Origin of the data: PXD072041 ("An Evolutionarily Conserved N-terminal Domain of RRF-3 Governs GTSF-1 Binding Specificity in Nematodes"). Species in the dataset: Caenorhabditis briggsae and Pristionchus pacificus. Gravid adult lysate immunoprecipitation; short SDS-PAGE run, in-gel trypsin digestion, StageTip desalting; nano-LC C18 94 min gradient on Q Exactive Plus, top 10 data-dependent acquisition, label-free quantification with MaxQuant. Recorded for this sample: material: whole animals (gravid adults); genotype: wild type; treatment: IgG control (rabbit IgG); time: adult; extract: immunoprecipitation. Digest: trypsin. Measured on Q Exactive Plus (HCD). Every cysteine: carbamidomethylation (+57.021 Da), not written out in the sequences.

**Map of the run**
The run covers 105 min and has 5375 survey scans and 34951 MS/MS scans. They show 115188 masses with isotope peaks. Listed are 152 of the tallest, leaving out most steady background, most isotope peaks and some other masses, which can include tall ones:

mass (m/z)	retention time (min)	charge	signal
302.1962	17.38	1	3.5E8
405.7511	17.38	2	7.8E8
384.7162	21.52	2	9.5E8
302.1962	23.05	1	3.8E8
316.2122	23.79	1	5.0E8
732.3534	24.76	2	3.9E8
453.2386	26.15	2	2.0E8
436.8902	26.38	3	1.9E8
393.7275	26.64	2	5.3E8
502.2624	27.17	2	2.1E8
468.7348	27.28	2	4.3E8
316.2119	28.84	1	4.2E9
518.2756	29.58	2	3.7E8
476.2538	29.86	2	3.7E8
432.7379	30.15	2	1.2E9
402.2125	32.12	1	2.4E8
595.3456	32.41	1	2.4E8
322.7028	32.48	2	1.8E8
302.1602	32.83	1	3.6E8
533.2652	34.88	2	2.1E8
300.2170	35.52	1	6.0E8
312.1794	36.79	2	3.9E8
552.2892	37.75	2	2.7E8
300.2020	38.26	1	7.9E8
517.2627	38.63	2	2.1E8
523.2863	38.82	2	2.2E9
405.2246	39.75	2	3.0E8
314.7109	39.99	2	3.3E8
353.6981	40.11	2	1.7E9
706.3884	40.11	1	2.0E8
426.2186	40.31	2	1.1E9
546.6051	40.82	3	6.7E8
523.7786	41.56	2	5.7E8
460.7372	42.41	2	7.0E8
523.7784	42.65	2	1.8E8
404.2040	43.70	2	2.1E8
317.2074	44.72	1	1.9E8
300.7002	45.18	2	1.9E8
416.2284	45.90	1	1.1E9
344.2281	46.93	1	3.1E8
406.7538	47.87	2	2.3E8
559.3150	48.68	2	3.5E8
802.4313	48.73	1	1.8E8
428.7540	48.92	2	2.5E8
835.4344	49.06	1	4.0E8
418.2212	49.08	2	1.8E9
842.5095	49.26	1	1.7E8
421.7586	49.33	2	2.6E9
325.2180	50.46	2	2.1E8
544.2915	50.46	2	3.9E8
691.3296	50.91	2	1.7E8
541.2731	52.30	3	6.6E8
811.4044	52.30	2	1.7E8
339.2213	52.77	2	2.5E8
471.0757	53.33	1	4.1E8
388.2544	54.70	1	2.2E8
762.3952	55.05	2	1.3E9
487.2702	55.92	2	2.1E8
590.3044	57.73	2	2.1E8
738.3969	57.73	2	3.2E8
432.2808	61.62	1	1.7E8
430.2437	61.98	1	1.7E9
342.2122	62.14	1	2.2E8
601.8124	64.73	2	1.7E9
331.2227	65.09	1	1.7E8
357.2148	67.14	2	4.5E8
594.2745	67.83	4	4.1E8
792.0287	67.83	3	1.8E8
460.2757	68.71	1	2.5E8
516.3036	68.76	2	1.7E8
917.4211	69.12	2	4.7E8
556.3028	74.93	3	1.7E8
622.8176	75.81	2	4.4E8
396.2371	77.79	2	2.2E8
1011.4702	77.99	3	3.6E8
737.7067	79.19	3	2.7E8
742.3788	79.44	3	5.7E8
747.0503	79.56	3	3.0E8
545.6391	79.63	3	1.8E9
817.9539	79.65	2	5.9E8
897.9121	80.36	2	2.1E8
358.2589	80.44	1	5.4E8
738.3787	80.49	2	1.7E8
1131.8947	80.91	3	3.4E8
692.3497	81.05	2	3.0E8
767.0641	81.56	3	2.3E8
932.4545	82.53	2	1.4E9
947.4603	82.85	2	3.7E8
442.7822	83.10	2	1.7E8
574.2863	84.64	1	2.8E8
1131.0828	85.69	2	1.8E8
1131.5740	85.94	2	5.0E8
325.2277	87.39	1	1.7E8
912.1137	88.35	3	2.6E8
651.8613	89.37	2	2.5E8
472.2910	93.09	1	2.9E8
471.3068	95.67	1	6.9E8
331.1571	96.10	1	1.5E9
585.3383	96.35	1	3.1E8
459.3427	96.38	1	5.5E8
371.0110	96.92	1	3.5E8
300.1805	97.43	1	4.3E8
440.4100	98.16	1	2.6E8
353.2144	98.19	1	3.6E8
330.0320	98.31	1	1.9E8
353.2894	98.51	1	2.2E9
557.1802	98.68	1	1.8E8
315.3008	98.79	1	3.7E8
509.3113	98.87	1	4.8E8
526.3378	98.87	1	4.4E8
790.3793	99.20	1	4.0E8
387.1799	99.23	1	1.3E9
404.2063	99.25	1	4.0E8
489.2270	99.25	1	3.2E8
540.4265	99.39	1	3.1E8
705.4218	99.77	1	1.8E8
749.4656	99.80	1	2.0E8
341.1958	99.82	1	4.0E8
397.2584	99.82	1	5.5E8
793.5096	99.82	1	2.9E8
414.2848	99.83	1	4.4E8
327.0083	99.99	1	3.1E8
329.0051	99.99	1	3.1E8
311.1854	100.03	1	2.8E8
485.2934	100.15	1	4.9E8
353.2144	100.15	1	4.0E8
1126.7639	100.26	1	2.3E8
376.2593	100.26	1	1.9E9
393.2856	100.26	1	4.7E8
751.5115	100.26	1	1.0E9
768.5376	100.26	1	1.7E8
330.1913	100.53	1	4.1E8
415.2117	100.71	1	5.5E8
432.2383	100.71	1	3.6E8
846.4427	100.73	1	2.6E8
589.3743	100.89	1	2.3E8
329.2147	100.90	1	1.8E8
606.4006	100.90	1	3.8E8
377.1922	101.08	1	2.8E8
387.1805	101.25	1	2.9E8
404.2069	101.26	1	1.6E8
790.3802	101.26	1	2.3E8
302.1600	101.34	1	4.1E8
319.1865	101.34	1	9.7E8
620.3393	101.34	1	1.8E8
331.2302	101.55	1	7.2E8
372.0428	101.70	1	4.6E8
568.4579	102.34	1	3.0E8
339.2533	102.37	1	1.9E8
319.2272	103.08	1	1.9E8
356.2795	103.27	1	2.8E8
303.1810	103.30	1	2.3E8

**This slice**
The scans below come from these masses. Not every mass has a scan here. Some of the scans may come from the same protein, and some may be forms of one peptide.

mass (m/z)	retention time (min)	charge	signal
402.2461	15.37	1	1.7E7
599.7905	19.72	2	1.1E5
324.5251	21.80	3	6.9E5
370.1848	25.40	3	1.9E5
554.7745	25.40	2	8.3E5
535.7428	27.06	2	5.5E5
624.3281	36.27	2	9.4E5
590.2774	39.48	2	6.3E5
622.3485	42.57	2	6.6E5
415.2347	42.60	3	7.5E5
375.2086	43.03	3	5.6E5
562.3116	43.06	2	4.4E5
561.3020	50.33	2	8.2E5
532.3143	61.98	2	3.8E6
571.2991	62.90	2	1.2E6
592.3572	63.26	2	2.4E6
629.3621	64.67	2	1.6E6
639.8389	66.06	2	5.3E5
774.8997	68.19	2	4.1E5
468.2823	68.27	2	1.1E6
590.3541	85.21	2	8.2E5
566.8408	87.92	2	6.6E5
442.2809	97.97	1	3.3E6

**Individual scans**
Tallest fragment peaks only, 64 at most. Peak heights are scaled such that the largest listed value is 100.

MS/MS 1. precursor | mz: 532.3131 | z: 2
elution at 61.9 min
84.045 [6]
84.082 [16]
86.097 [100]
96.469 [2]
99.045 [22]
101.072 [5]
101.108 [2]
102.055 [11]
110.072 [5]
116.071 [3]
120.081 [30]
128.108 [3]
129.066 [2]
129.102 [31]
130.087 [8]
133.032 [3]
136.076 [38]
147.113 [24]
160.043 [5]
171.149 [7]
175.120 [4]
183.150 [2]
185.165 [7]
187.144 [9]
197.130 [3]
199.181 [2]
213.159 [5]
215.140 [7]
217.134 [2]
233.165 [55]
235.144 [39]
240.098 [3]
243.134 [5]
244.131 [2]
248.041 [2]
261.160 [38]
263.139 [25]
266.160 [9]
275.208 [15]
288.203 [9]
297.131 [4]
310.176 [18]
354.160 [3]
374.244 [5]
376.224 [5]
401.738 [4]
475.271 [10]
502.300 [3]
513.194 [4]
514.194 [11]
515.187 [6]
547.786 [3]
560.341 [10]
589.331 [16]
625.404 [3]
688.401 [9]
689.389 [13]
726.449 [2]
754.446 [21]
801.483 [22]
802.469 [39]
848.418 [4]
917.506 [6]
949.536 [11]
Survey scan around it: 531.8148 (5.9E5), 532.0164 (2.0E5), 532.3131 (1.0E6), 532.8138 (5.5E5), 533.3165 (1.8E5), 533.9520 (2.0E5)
Fragment ions: 147.11 -> y1, 374.24 -> y3, 502.30 -> y5, 589.33 -> y6, 688.40 -> y7, 801.48 -> y8, 263.14 -> b2, 376.22 -> b3, 917.51 -> b9, 129.10 -> y1-18, 130.09 -> y1-17, 235.14 -> a2, 84.08 -> immonium K-17, 86.10 -> immonium L/I, 101.11 -> immonium K, 136.08 -> immonium Y
Leading candidate: YVLVSAGNIK
P(correct): 90%

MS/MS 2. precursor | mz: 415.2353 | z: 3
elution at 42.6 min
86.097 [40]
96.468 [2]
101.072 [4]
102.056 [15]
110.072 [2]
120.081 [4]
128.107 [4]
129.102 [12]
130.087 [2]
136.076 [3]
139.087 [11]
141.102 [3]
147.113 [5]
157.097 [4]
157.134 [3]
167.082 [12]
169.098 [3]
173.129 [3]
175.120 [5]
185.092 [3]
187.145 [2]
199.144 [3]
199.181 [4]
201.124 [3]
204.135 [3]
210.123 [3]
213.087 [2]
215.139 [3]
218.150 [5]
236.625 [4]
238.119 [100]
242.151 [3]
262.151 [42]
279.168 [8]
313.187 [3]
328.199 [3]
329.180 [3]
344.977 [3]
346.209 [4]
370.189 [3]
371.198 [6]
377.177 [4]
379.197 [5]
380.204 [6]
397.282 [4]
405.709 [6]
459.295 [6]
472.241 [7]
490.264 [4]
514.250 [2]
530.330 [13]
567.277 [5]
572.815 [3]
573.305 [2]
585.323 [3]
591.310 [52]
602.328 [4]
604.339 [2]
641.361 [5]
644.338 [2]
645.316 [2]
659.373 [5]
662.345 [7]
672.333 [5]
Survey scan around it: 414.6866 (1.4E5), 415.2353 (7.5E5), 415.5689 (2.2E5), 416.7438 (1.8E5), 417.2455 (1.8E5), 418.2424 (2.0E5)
Fragment ions: 147.11 -> y1, 218.15 -> y2, 346.21 -> y3, 459.30 -> y4, 530.33 -> y5, 659.37 -> y6, 572.82 -> y10^2, 472.24 -> b4, 236.63 -> b4^2, 585.32 -> b5, 129.10 -> y1-18, 130.09 -> y1-17, 201.12 -> y2-17, 328.20 -> y3-18, 329.18 -> y3-17, 641.36 -> y6-18, 313.19 -> internal ALQ, 86.10 -> immonium L/I, 101.07 -> immonium Q, 102.06 -> immonium E
Leading candidate: VKEDIEALQAK
P(correct): 99%

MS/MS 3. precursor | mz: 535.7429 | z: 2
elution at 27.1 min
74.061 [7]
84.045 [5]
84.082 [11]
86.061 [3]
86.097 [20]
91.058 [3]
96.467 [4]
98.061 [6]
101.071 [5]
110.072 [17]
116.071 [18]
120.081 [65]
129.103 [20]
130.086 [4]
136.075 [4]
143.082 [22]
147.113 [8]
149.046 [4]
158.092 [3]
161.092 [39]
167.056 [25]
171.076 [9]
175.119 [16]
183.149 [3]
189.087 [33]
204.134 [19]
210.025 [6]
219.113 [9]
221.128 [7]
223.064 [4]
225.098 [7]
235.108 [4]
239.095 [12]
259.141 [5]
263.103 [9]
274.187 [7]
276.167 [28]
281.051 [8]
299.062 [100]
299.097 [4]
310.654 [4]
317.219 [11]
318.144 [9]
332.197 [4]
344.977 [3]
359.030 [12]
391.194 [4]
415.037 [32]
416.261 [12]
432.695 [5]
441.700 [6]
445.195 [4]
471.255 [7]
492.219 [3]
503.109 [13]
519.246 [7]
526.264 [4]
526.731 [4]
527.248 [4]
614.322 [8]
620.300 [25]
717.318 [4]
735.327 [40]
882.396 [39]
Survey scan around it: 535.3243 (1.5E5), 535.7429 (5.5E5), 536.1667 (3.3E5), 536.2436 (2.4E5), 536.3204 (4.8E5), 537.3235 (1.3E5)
Fragment ions: 175.12 -> y1, 276.17 -> y2, 391.19 -> y3, 620.30 -> y5, 310.65 -> y5^2, 735.33 -> y6, 882.40 -> y7, 441.70 -> y7^2, 189.09 -> b2, 158.09 -> y1-17, 259.14 -> y2-17, 717.32 -> y6-18, 432.70 -> y7-18^2, 171.08 -> b2-18, 318.14 -> b3-18, 161.09 -> a2, 526.73 -> precursor-18^2, 235.11 -> internal FD-28, 263.10 -> internal FD, 74.06 -> immonium T, 84.05 -> immonium Q-17, 101.07 -> immonium Q, 120.08 -> immonium F
Leading candidate: STFDTQDTR
P(correct): 99%

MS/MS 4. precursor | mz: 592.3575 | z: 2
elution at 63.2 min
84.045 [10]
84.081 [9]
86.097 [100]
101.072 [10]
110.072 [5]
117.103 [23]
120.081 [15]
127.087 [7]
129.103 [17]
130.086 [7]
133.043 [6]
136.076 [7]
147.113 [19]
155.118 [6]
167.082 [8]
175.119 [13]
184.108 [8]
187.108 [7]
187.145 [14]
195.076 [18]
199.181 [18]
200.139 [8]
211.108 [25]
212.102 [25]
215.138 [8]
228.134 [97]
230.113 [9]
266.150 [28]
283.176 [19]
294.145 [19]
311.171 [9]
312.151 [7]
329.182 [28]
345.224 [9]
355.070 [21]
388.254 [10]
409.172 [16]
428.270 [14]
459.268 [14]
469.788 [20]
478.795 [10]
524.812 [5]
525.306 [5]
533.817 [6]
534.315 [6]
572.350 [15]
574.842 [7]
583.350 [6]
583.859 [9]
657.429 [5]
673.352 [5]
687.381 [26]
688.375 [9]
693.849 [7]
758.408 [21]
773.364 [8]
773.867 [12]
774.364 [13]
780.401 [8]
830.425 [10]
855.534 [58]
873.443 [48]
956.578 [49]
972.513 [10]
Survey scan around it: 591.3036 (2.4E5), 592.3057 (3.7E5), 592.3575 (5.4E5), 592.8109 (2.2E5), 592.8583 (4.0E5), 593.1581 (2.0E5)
Fragment ions: 147.11 -> y1, 388.25 -> y3, 657.43 -> y6, 855.53 -> y8, 428.27 -> y8^2, 956.58 -> y9, 478.80 -> y9^2, 228.13 -> b2, 329.18 -> b3, 129.10 -> y1-18, 130.09 -> y1-17, 469.79 -> y9-18^2, 533.82 -> y10-18^2, 211.11 -> b2-17, 311.17 -> b3-18, 200.14 -> a2, 583.35 -> precursor-18^2, 212.10 -> internal QT-18, 230.11 -> internal QT, 84.05 -> immonium Q-17, 84.08 -> immonium K-17, 86.10 -> immonium L/I, 101.07 -> immonium Q, 534.32 -> y10-18^2+i
Leading candidate: VQTPTGLVLQK
P(correct): 98%

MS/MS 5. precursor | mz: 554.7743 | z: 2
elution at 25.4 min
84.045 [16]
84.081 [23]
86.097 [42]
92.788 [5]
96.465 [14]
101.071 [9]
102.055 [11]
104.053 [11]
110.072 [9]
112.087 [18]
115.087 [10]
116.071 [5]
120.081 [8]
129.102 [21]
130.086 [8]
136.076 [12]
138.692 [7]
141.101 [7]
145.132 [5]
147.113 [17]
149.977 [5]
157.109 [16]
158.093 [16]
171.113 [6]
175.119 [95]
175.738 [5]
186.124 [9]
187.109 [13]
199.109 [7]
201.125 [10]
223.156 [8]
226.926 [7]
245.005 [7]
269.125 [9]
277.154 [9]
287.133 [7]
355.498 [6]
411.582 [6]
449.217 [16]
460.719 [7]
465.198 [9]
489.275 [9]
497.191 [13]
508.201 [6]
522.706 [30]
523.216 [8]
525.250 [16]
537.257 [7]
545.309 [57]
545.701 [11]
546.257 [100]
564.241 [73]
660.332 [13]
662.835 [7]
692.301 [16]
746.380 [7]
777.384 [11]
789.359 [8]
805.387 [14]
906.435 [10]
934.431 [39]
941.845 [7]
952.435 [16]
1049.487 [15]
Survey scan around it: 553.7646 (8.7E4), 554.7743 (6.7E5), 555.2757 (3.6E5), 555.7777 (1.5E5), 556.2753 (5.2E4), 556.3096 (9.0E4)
Fragment ions: 175.12 -> y1, 545.31 -> y4, 660.33 -> y5, 952.44 -> y7, 449.22 -> b3, 564.24 -> b4, 692.30 -> b5, 805.39 -> b6, 934.43 -> b7, 157.11 -> y1-18, 158.09 -> y1-17, 287.13 -> y2-17, 906.44 -> a7, 546.26 -> precursor-17^2, 84.05 -> immonium E-18, 86.10 -> immonium L/I, 101.07 -> immonium Q, 102.06 -> immonium E, 112.09 -> immonium R-17, 136.08 -> immonium Y
Leading candidate: RYEDQIER
P(correct): 99%

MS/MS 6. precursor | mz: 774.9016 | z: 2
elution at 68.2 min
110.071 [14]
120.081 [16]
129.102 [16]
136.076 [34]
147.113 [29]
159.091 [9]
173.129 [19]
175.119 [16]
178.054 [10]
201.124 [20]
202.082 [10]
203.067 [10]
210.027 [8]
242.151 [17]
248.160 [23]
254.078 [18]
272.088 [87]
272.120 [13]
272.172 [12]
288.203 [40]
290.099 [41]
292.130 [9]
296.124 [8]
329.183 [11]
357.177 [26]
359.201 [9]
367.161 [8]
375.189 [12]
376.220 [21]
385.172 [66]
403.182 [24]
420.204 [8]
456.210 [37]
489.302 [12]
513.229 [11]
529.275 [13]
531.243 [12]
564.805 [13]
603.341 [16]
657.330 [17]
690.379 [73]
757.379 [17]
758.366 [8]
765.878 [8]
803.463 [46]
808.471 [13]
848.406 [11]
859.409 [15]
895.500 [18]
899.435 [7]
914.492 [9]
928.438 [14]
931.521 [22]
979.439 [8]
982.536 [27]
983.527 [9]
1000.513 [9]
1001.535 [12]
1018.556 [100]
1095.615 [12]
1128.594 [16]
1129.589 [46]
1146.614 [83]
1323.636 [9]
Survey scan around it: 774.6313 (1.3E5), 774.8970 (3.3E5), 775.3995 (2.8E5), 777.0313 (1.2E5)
Fragment ions: 147.11 -> y1, 248.16 -> y2, 376.22 -> y3, 489.30 -> y4, 603.34 -> y5, 690.38 -> y6, 803.46 -> y7, 931.52 -> y8, 1018.56 -> y9, 1146.61 -> y10, 203.07 -> b2, 290.10 -> b3, 403.18 -> b4, 531.24 -> b5, 859.41 -> b8, 129.10 -> y1-18, 914.49 -> y8-17, 1001.54 -> y9-17, 1128.59 -> y10-18, 1129.59 -> y10-17, 564.81 -> y10-18^2, 272.09 -> b3-18, 385.17 -> b4-18, 513.23 -> b5-18, 928.44 -> b9-18, 375.19 -> a4, 173.13 -> internal SI-28, 201.12 -> internal SI, 202.08 -> internal SN, 242.15 -> internal IQ, 329.18 -> internal SIQ
Leading candidate: DSSIQSQISNLQTK
P(correct): 99%

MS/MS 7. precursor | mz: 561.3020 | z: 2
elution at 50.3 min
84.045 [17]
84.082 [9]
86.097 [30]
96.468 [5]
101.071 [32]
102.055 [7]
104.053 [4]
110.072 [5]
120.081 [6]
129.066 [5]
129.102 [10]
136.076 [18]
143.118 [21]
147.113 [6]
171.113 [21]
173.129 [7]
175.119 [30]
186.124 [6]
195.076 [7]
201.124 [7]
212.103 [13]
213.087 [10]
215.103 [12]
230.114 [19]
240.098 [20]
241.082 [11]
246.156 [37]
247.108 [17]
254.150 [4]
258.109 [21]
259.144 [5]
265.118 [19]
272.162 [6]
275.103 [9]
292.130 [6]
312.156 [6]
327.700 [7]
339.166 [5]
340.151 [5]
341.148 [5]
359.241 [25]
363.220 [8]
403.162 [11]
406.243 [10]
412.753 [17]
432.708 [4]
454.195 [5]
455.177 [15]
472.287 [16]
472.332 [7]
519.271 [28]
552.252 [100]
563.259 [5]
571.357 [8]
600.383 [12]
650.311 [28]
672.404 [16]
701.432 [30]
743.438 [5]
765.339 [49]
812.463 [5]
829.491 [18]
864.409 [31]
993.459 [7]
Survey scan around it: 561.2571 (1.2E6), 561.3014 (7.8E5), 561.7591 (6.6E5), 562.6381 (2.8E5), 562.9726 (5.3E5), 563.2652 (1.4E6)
Fragment ions: 175.12 -> y1, 246.16 -> y2, 359.24 -> y3, 600.38 -> y5, 701.43 -> y6, 829.49 -> y7, 812.46 -> y7-17, 406.24 -> y7-18^2, 275.10 -> b2-18, 403.16 -> b3-18, 102.06 -> a1, 265.12 -> a2, 84.05 -> immonium E-18, 86.10 -> immonium L/I, 101.07 -> immonium Q, 136.08 -> immonium Y
Leading candidate: EYQTQLIAR
P(correct): 99%

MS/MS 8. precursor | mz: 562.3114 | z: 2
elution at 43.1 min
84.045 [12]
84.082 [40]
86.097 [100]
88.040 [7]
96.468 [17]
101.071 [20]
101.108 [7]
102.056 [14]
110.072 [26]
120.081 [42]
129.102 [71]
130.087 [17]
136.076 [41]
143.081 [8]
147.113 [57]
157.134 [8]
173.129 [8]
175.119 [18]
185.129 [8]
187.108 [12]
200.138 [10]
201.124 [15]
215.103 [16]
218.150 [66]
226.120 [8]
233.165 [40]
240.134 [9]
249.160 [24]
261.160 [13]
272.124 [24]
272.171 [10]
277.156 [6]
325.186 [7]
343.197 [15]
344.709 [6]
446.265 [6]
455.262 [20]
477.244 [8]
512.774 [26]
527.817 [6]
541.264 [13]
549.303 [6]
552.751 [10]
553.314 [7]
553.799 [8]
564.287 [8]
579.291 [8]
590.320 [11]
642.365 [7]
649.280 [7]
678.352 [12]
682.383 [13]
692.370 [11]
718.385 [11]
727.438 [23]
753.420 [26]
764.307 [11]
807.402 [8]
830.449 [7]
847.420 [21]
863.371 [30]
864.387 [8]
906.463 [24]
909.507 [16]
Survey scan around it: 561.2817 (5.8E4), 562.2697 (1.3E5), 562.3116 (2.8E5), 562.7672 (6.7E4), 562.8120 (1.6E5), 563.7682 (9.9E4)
Fragment ions: 147.11 -> y1, 218.15 -> y2, 446.27 -> y4, 682.38 -> y6, 753.42 -> y7, 909.51 -> y9, 455.26 -> y9^2, 512.77 -> y10^2, 215.10 -> b2, 272.12 -> b3, 579.29 -> b6, 678.35 -> b7, 906.46 -> b9, 129.10 -> y1-18, 130.09 -> y1-17, 200.14 -> y2-18, 201.12 -> y2-17, 187.11 -> a2, 553.31 -> precursor-18^2, 553.80 -> precursor-17^2, 84.08 -> immonium K-17, 86.10 -> immonium L/I, 88.04 -> immonium D, 101.11 -> immonium K, 110.07 -> immonium H
Leading candidate: VDGVAHVIDAK
P(correct): 99%

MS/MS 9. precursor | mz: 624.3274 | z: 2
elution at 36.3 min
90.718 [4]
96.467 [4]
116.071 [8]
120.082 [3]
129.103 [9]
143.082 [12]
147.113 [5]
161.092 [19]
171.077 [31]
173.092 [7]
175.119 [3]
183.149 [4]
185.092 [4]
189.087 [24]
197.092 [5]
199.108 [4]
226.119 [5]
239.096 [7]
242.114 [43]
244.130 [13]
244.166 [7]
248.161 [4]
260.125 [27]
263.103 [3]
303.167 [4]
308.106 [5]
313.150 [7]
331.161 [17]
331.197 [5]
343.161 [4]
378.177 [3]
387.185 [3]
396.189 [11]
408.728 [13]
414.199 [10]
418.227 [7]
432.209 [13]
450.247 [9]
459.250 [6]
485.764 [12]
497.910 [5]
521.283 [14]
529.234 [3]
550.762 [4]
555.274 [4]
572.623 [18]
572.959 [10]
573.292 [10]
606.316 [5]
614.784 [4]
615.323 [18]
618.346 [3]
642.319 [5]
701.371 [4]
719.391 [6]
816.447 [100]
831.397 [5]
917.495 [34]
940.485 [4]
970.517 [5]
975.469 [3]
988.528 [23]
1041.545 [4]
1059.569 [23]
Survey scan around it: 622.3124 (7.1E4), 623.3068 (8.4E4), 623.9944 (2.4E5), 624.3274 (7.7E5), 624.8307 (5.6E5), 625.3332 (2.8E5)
Fragment ions: 147.11 -> y1, 244.17 -> y2, 331.20 -> y3, 418.23 -> y4, 618.35 -> y6, 719.39 -> y7, 816.45 -> y8, 408.73 -> y8^2, 917.50 -> y9, 459.25 -> y9^2, 988.53 -> y10, 1059.57 -> y11, 189.09 -> b2, 260.13 -> b3, 331.16 -> b4, 432.21 -> b5, 129.10 -> y1-18, 450.25 -> y9-18^2, 970.52 -> y10-18, 485.76 -> y10-18^2, 521.28 -> y11-18^2, 171.08 -> b2-18, 242.11 -> b3-18, 313.15 -> b4-18, 414.20 -> b5-18, 161.09 -> a2, 303.17 -> a4, 615.32 -> precursor-18^2, 143.08 -> internal AA, 173.09 -> internal TA, 185.09 -> internal SP, 199.11 -> internal TP, 226.12 -> internal TAA-18, 244.13 -> internal TAA, 387.19 -> internal TPTS, 573.29 -> internal PTSISS
Leading candidate: STAATPTSISSPK
P(correct): 99%

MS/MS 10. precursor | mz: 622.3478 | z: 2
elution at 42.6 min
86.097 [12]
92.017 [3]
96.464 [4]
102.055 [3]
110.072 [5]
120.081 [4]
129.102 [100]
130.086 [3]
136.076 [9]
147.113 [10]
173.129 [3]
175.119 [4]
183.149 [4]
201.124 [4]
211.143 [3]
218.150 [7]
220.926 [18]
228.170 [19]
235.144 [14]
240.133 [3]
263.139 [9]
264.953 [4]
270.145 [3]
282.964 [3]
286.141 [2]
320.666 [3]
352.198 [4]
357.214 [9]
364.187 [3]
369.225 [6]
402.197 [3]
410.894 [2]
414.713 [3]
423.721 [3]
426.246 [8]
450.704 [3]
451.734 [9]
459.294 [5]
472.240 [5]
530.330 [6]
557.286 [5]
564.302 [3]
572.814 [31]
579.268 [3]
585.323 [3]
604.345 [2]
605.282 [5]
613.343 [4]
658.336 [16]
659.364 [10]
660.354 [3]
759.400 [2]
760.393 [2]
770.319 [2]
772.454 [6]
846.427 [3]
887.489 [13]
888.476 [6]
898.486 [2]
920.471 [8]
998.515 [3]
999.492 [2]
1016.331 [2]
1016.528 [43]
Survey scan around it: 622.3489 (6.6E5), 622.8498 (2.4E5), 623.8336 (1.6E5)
Same neutral mass as scan 2, in a different charge state and at about the same time. Shared peaks include scan 2's b4, b5, y1, y2, y4, y5, y6 and y10^2.
Fragment ions: 147.11 -> y1, 218.15 -> y2, 459.29 -> y4, 530.33 -> y5, 659.36 -> y6, 772.45 -> y7, 887.49 -> y8, 1016.53 -> y9, 572.81 -> y10^2, 228.17 -> b2, 357.21 -> b3, 472.24 -> b4, 585.32 -> b5, 898.49 -> b8, 129.10 -> y1-18, 130.09 -> y1-17, 201.12 -> y2-17, 998.52 -> y9-18, 999.49 -> y9-17, 564.30 -> y10-17^2, 211.14 -> b2-17, 613.34 -> precursor-18^2, 86.10 -> immonium L/I, 102.06 -> immonium E
Leading candidate: VKEDIEALQAK
P(correct): 99%

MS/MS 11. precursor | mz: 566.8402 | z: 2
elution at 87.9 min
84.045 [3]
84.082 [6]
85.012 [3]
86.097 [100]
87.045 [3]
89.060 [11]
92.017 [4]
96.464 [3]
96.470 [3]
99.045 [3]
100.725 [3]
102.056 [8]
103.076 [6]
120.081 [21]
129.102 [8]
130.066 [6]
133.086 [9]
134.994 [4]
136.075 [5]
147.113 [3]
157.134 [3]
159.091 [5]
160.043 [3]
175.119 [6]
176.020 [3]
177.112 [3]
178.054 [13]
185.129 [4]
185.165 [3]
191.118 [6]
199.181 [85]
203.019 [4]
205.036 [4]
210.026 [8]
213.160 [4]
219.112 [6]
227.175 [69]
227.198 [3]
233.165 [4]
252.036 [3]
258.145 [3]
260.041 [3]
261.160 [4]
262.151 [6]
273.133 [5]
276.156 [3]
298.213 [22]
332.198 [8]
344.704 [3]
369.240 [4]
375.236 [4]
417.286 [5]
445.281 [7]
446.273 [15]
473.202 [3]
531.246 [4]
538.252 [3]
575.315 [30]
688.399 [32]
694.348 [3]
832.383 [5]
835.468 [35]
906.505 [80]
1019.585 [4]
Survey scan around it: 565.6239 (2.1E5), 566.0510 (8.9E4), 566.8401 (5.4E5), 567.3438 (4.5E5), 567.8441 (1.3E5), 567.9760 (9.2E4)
Fragment ions: 175.12 -> y1, 262.15 -> y2, 375.24 -> y3, 446.27 -> y4, 575.32 -> y5, 688.40 -> y6, 344.70 -> y6^2, 835.47 -> y7, 906.51 -> y8, 1019.59 -> y9, 227.18 -> b2, 298.21 -> b3, 445.28 -> b4, 199.18 -> a2, 417.29 -> a4, 157.13 -> internal LA-28, 185.13 -> internal LA, 191.12 -> internal AF-28, 219.11 -> internal AF, 233.17 -> internal FI-28, 261.16 -> internal FI, 332.20 -> internal LAF, 84.05 -> immonium E-18, 86.10 -> immonium L/I, 102.06 -> immonium E, 120.08 -> immonium F
Leading candidate: LLAFIEAISR
P(correct): 99%

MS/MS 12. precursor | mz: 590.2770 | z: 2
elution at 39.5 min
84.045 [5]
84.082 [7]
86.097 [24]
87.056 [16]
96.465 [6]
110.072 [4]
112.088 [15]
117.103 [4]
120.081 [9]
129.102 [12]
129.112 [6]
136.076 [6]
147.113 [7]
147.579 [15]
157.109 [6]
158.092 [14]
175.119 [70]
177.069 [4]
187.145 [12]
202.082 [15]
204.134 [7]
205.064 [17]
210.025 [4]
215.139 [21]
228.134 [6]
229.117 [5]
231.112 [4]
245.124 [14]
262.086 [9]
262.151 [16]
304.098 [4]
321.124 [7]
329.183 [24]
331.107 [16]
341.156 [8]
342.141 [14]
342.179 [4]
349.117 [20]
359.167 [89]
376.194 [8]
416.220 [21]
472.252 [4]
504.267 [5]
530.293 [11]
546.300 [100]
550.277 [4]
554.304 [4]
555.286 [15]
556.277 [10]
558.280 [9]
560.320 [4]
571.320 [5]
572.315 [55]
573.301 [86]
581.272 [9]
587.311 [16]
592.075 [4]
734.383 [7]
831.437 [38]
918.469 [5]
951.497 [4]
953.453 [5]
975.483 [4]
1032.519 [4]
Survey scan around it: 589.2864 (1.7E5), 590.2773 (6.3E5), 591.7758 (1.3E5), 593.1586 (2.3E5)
Fragment ions: 147.11 -> y1, 204.13 -> y2, 530.29 -> y6, 587.31 -> y7, 734.38 -> y8, 831.44 -> y9, 416.22 -> y9^2, 918.47 -> y10, 975.48 -> y11, 1032.52 -> y12, 205.06 -> b2, 262.09 -> b3, 349.12 -> b4, 129.10 -> y1-18, 331.11 -> b4-18, 177.07 -> a2, 321.12 -> a4, 558.28 -> precursor-64^2, 581.27 -> precursor-18^2, 202.08 -> internal GGS, 84.08 -> immonium K-17, 120.08 -> immonium F
Leading candidate: M(+15.99)GGSPFGPAGTGK
P(correct): 99%

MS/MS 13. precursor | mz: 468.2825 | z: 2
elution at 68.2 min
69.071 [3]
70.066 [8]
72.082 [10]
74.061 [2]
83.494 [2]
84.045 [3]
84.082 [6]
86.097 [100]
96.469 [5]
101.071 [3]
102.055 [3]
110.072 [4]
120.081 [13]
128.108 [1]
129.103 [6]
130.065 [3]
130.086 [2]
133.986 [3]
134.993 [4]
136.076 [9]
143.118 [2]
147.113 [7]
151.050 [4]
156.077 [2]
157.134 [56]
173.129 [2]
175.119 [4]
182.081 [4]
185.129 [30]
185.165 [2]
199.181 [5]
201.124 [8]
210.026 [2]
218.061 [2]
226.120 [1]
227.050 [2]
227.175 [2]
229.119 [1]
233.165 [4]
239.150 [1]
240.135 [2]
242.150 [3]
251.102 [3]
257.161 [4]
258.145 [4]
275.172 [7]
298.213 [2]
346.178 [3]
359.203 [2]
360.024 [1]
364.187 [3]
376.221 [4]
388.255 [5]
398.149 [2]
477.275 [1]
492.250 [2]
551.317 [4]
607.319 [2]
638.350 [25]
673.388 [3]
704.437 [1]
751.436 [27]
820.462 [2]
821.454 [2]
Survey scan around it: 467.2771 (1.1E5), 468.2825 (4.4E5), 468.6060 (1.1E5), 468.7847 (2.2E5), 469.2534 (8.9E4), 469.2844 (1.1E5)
Fragment ions: 147.11 -> y1, 275.17 -> y2, 388.26 -> y3, 551.32 -> y4, 638.35 -> y5, 751.44 -> y6, 376.22 -> y6^2, 185.13 -> b2, 298.21 -> b3, 129.10 -> y1-18, 130.09 -> y1-17, 257.16 -> y2-18, 258.15 -> y2-17, 157.13 -> a2, 173.13 -> internal IS-28, 199.18 -> internal LI-28, 201.12 -> internal IS, 227.18 -> internal LI, 242.15 -> internal LQ, 251.10 -> internal SY, 346.18 -> internal ISY-18, 364.19 -> internal ISY, 477.28 -> internal LISY, 84.05 -> immonium Q-17, 84.08 -> immonium K-17, 86.10 -> immonium L/I, 101.07 -> immonium Q, 136.08 -> immonium Y
Leading candidate: ALISYLQK
P(correct): 99%

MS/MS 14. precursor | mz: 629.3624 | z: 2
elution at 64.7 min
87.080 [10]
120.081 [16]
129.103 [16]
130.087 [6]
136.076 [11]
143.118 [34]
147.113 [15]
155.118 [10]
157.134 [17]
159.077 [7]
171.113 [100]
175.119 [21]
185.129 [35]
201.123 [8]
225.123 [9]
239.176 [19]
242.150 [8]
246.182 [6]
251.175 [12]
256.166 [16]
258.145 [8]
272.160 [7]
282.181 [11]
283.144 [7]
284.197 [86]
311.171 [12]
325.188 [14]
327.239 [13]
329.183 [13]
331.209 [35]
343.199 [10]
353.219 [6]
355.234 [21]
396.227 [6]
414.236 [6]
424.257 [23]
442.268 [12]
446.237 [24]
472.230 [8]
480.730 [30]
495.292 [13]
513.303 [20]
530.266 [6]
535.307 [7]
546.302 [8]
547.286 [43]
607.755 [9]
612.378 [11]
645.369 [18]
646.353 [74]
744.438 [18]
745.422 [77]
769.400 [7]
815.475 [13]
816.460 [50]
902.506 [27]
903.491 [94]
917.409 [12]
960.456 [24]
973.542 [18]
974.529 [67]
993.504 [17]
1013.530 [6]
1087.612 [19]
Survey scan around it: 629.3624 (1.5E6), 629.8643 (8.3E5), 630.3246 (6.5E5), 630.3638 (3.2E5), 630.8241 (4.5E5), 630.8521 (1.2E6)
Fragment ions: 175.12 -> y1, 331.21 -> y3, 446.24 -> y4, 547.29 -> y5, 646.35 -> y6, 745.42 -> y7, 816.46 -> y8, 903.49 -> y9, 974.53 -> y10, 1087.61 -> y11, 171.11 -> b2, 284.20 -> b3, 355.23 -> b4, 442.27 -> b5, 513.30 -> b6, 612.38 -> b7, 535.31 -> y11-18^2, 424.26 -> b5-18, 495.29 -> b6-18, 143.12 -> a2, 327.24 -> a4, 157.13 -> internal AL-28, 159.08 -> internal AS, 185.13 -> internal AL, 201.12 -> internal VT, 256.17 -> internal ALA, 258.15 -> internal SAV, 272.16 -> internal LAS, 329.18 -> internal ASAV, 343.20 -> internal ALAS
Leading candidate: VALASAVVTN(+0.98)GVR
P(correct): 98%

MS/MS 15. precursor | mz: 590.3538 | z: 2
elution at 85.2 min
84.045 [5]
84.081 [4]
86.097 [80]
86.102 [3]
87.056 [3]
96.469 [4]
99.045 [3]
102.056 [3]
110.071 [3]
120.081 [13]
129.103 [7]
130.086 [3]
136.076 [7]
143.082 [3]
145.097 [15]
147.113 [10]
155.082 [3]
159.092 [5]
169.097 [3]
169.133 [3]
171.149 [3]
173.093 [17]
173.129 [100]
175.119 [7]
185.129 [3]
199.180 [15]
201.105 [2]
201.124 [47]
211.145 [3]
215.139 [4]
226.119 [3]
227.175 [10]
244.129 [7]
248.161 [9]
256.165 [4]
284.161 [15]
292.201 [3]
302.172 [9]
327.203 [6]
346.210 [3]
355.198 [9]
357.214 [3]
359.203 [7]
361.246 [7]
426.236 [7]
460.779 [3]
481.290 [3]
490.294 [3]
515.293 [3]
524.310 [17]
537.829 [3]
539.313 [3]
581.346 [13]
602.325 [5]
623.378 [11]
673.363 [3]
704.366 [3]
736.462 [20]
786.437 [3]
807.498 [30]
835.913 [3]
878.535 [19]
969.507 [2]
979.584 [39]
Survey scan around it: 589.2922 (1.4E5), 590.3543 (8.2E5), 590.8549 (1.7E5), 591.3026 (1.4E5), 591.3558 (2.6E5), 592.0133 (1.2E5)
Fragment ions: 147.11 -> y1, 248.16 -> y2, 361.25 -> y3, 524.31 -> y4, 623.38 -> y5, 736.46 -> y6, 807.50 -> y7, 878.54 -> y8, 979.58 -> y9, 490.29 -> y9^2, 201.12 -> b2, 302.17 -> b3, 129.10 -> y1-18, 130.09 -> y1-17, 481.29 -> y9-18^2, 537.83 -> y10-18^2, 284.16 -> b3-18, 355.20 -> b4-18, 426.24 -> b5-18, 173.13 -> a2, 581.35 -> precursor-18^2, 143.08 -> internal AA, 145.10 -> internal TA-28, 155.08 -> internal TA-18, 173.09 -> internal TA, 185.13 -> internal AL, 215.14 -> internal LT, 226.12 -> internal TAA-18, 244.13 -> internal TAA, 256.17 -> internal AAL, 357.21 -> internal LTAA, 84.08 -> immonium K-17, 86.10 -> immonium L/I, 136.08 -> immonium Y
Leading candidate: SLTAALVYLTK
P(correct): 99%

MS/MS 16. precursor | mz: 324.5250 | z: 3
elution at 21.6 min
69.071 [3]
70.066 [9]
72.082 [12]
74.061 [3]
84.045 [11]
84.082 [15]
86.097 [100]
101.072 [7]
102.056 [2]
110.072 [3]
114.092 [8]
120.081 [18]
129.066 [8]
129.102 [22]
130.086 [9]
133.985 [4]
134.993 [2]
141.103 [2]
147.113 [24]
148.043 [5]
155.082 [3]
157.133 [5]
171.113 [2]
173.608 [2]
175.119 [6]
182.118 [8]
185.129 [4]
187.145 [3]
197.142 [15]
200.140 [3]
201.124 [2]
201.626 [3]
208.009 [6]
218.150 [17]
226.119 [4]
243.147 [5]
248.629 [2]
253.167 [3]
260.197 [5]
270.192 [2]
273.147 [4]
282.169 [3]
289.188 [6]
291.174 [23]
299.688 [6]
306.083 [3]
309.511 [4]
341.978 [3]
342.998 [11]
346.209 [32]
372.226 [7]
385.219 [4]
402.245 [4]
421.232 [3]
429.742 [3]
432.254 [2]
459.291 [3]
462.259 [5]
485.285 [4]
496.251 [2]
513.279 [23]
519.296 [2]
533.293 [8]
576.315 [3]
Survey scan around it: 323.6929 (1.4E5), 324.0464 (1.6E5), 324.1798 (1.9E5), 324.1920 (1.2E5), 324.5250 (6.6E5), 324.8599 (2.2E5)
Fragment ions: 147.11 -> y1, 74.06 -> y1^2, 218.15 -> y2, 289.19 -> y3, 346.21 -> y4, 173.61 -> y4^2, 459.29 -> y5, 429.74 -> y8^2, 270.19 -> b2, 385.22 -> b3, 513.28 -> b4, 129.10 -> y1-18, 130.09 -> y1-17, 200.14 -> y2-18, 201.12 -> y2-17, 421.23 -> y8-17^2, 253.17 -> b2-17, 496.25 -> b4-17, 248.63 -> b4-17^2, 485.29 -> a4, 129.07 -> internal GA, 171.11 -> internal LG, 84.05 -> immonium Q-17, 84.08 -> immonium K-17, 86.10 -> immonium L/I, 101.07 -> immonium Q
Leading candidate: LRDQLGAAK
P(correct): 99%

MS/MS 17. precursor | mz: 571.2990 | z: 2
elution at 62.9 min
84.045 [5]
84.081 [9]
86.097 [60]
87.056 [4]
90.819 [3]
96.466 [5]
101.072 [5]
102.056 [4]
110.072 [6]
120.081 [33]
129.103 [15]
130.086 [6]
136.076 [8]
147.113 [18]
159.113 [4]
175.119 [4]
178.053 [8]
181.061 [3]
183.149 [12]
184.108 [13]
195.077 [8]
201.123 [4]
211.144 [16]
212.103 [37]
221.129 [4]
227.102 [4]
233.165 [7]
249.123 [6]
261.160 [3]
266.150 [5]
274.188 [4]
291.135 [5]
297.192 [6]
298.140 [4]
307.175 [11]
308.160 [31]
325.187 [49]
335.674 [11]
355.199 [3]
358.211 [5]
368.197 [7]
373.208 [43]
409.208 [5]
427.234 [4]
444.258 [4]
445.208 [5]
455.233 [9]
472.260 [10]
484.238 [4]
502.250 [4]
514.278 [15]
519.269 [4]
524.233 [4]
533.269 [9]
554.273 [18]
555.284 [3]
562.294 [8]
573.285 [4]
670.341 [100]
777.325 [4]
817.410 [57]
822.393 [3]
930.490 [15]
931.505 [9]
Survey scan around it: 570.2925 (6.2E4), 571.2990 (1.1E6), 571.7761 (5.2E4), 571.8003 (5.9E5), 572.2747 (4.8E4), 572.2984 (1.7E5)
Fragment ions: 147.11 -> y1, 373.21 -> y3, 502.25 -> y4, 573.29 -> y5, 670.34 -> y6, 335.67 -> y6^2, 817.41 -> y7, 409.21 -> y7^2, 930.49 -> y8, 514.28 -> y9^2, 212.10 -> b2, 325.19 -> b3, 472.26 -> b4, 129.10 -> y1-18, 130.09 -> y1-17, 355.20 -> y3-18, 484.24 -> y4-18, 195.08 -> b2-17, 307.18 -> b3-18, 308.16 -> b3-17, 455.23 -> b4-17, 87.06 -> a1, 184.11 -> a2, 297.19 -> a3, 444.26 -> a4, 562.29 -> precursor-18^2, 183.15 -> internal PL-28, 211.14 -> internal PL, 227.10 -> internal EP, 233.17 -> internal LF-28, 261.16 -> internal LF, 298.14 -> internal PAE, 358.21 -> internal PLF, 445.21 -> internal FPAE, 524.23 -> internal PAEPE, 84.05 -> immonium E-18, 84.08 -> immonium K-17, 86.10 -> immonium L/I, 102.06 -> immonium E, 120.08 -> immonium F
Leading candidate: NPLFPAEPEK
P(correct): 99%

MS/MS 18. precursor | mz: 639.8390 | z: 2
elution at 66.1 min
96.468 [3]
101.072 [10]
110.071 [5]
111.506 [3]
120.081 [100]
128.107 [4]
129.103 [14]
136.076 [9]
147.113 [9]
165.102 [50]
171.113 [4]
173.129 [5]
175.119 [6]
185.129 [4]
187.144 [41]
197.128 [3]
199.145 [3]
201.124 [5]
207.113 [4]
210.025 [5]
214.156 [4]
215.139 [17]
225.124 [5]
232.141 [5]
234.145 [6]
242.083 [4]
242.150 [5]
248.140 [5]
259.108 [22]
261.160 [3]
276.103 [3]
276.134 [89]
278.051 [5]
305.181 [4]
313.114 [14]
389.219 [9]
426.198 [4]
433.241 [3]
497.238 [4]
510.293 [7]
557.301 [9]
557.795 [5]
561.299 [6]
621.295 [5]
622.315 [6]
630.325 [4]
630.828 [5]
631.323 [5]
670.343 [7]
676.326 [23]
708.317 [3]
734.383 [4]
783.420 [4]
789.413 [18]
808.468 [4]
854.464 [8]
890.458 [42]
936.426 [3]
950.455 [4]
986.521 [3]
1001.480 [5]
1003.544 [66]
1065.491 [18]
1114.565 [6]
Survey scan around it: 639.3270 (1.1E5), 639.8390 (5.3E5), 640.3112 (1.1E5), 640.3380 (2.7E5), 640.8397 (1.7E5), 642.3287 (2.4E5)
Fragment ions: 147.11 -> y1, 234.15 -> y2, 305.18 -> y3, 433.24 -> y4, 561.30 -> y5, 676.33 -> y6, 789.41 -> y7, 890.46 -> y8, 1003.54 -> y9, 276.13 -> b2, 389.22 -> b3, 129.10 -> y1-18, 986.52 -> y9-17, 557.30 -> y10-18^2, 557.80 -> y10-17^2, 259.11 -> b2-17, 248.14 -> a2, 630.83 -> precursor-18^2, 631.32 -> precursor-17^2, 187.14 -> internal LT-28, 197.13 -> internal LT-18, 214.16 -> internal QL-28, 215.14 -> internal LT, 242.15 -> internal QL, 101.07 -> immonium Q, 120.08 -> immonium F
Leading candidate: FQLTIDQQASK
P(correct): 99%

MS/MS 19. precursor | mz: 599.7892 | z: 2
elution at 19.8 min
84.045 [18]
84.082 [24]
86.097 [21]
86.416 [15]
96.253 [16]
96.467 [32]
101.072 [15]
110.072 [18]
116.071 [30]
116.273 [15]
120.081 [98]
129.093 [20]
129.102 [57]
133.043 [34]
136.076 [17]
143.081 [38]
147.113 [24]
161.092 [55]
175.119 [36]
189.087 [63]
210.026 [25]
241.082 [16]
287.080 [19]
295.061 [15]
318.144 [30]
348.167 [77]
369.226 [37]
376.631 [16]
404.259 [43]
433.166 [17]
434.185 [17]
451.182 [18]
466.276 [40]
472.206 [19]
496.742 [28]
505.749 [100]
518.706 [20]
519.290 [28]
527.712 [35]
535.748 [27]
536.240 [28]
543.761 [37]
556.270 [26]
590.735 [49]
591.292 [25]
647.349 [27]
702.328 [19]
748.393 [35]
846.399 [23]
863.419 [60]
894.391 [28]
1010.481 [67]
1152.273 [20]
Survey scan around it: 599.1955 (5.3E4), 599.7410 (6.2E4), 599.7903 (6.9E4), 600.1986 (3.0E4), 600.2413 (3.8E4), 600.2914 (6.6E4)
Relative to scan 3, this peptide measures about 128.09 Da heavier. The peaks in common include scan 3's b2. Moved by the same mass: scan 3's y2 to 404.26 (y3 here), y3 to 519.29 (y4 here), y5 to 748.39 (y6 here), y6 to 863.42 (y7 here), y7 to 1010.48 (y8 here).
Fragment ions: 147.11 -> y1, 404.26 -> y3, 519.29 -> y4, 647.35 -> y5, 748.39 -> y6, 863.42 -> y7, 1010.48 -> y8, 505.75 -> y8^2, 556.27 -> y9^2, 189.09 -> b2, 451.18 -> b4, 129.10 -> y1-18, 846.40 -> y7-17, 496.74 -> y8-18^2, 318.14 -> b3-18, 433.17 -> b4-18, 161.09 -> a2, 84.05 -> immonium Q-17, 84.08 -> immonium K-17, 101.07 -> immonium Q, 120.08 -> immonium F
Leading candidate: STFDTQDTRK
P(correct): 99%

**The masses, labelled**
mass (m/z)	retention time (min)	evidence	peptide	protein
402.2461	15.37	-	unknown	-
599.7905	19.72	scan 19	STFDTQDTRK	Dynein heavy chain, cytoplasmic (A0A2A6BMW6)
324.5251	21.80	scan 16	LRDQLGAAK	Dynein heavy chain, cytoplasmic (A0A2A6BMW6)
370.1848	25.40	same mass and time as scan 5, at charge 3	RYEDQIER	Dynein heavy chain, cytoplasmic (A0A2A6BMW6)
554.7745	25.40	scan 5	RYEDQIER	Dynein heavy chain, cytoplasmic (A0A2A6BMW6)
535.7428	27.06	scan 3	STFDTQDTR	Dynein heavy chain, cytoplasmic (A0A2A6BMW6)
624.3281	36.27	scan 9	STAATPTSISSPK	DUF7802 domain-containing protein (A0A8R1U3S0)
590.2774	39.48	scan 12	M(+15.99)GGSPFGPAGTGK	Dynein heavy chain, cytoplasmic (A0A2A6BMW6)
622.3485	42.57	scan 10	VKEDIEALQAK	Dynein heavy chain, cytoplasmic (A0A2A6BMW6)
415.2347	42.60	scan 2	VKEDIEALQAK	Dynein heavy chain, cytoplasmic (A0A2A6BMW6)
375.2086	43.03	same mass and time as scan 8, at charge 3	VDGVAHVIDAK	Dynein heavy chain, cytoplasmic (A0A2A6BMW6)
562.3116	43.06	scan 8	VDGVAHVIDAK	Dynein heavy chain, cytoplasmic (A0A2A6BMW6)
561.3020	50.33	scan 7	EYQTQLIAR	Dynein heavy chain, cytoplasmic (A0A2A6BMW6)
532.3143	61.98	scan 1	YVLVSAGNIK	Dynein heavy chain, cytoplasmic (A0A2A6BMW6)
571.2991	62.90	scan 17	NPLFPAEPEK	DUF7802 domain-containing protein (A0A8R1U3S0)
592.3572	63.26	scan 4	VQTPTGLVLQK	DUF7802 domain-containing protein (A0A8R1U3S0)
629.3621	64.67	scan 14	VALASAVVTN(+0.98)GVR	Dynein heavy chain, cytoplasmic (A0A2A6BMW6)
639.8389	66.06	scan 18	FQLTIDQQASK	Dynein heavy chain, cytoplasmic (A0A2A6BMW6)
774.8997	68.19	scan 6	DSSIQSQISNLQTK	Dynein heavy chain, cytoplasmic (A0A2A6BMW6)
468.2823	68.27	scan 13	ALISYLQK	Dynein heavy chain, cytoplasmic (A0A2A6BMW6)
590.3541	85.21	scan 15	SLTAALVYLTK	Dynein heavy chain, cytoplasmic (A0A2A6BMW6)
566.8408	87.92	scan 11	LLAFIEAISR	Dynein heavy chain, cytoplasmic (A0A2A6BMW6)
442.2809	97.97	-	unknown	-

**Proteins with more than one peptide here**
- Scans 1, 2, 3, 5, 6, 7, 8, 10, 11, 12, 13, 14, 15, 16, 18 and 19: 15 peptides of Dynein heavy chain, cytoplasmic (WBGene00100756, A0A2A6BMW6, Pristionchus pacificus). These scans cover residues 372-381, 537-544, 553-561, 588-607, 976-986, 1061-1070, 1199-1212, 1652-1664, 1683-1693, 1860-1872, 2046-2055, 2187-2197 and 4373-4380 of its 4554 residues.
- Scans 4, 9 and 17: 3 peptides of DUF7802 domain-containing protein (WBGene00089912, A0A8R1U3S0, Pristionchus pacificus). These scans cover residues 345-355, 450-459 and 483-495 of its 505 residues.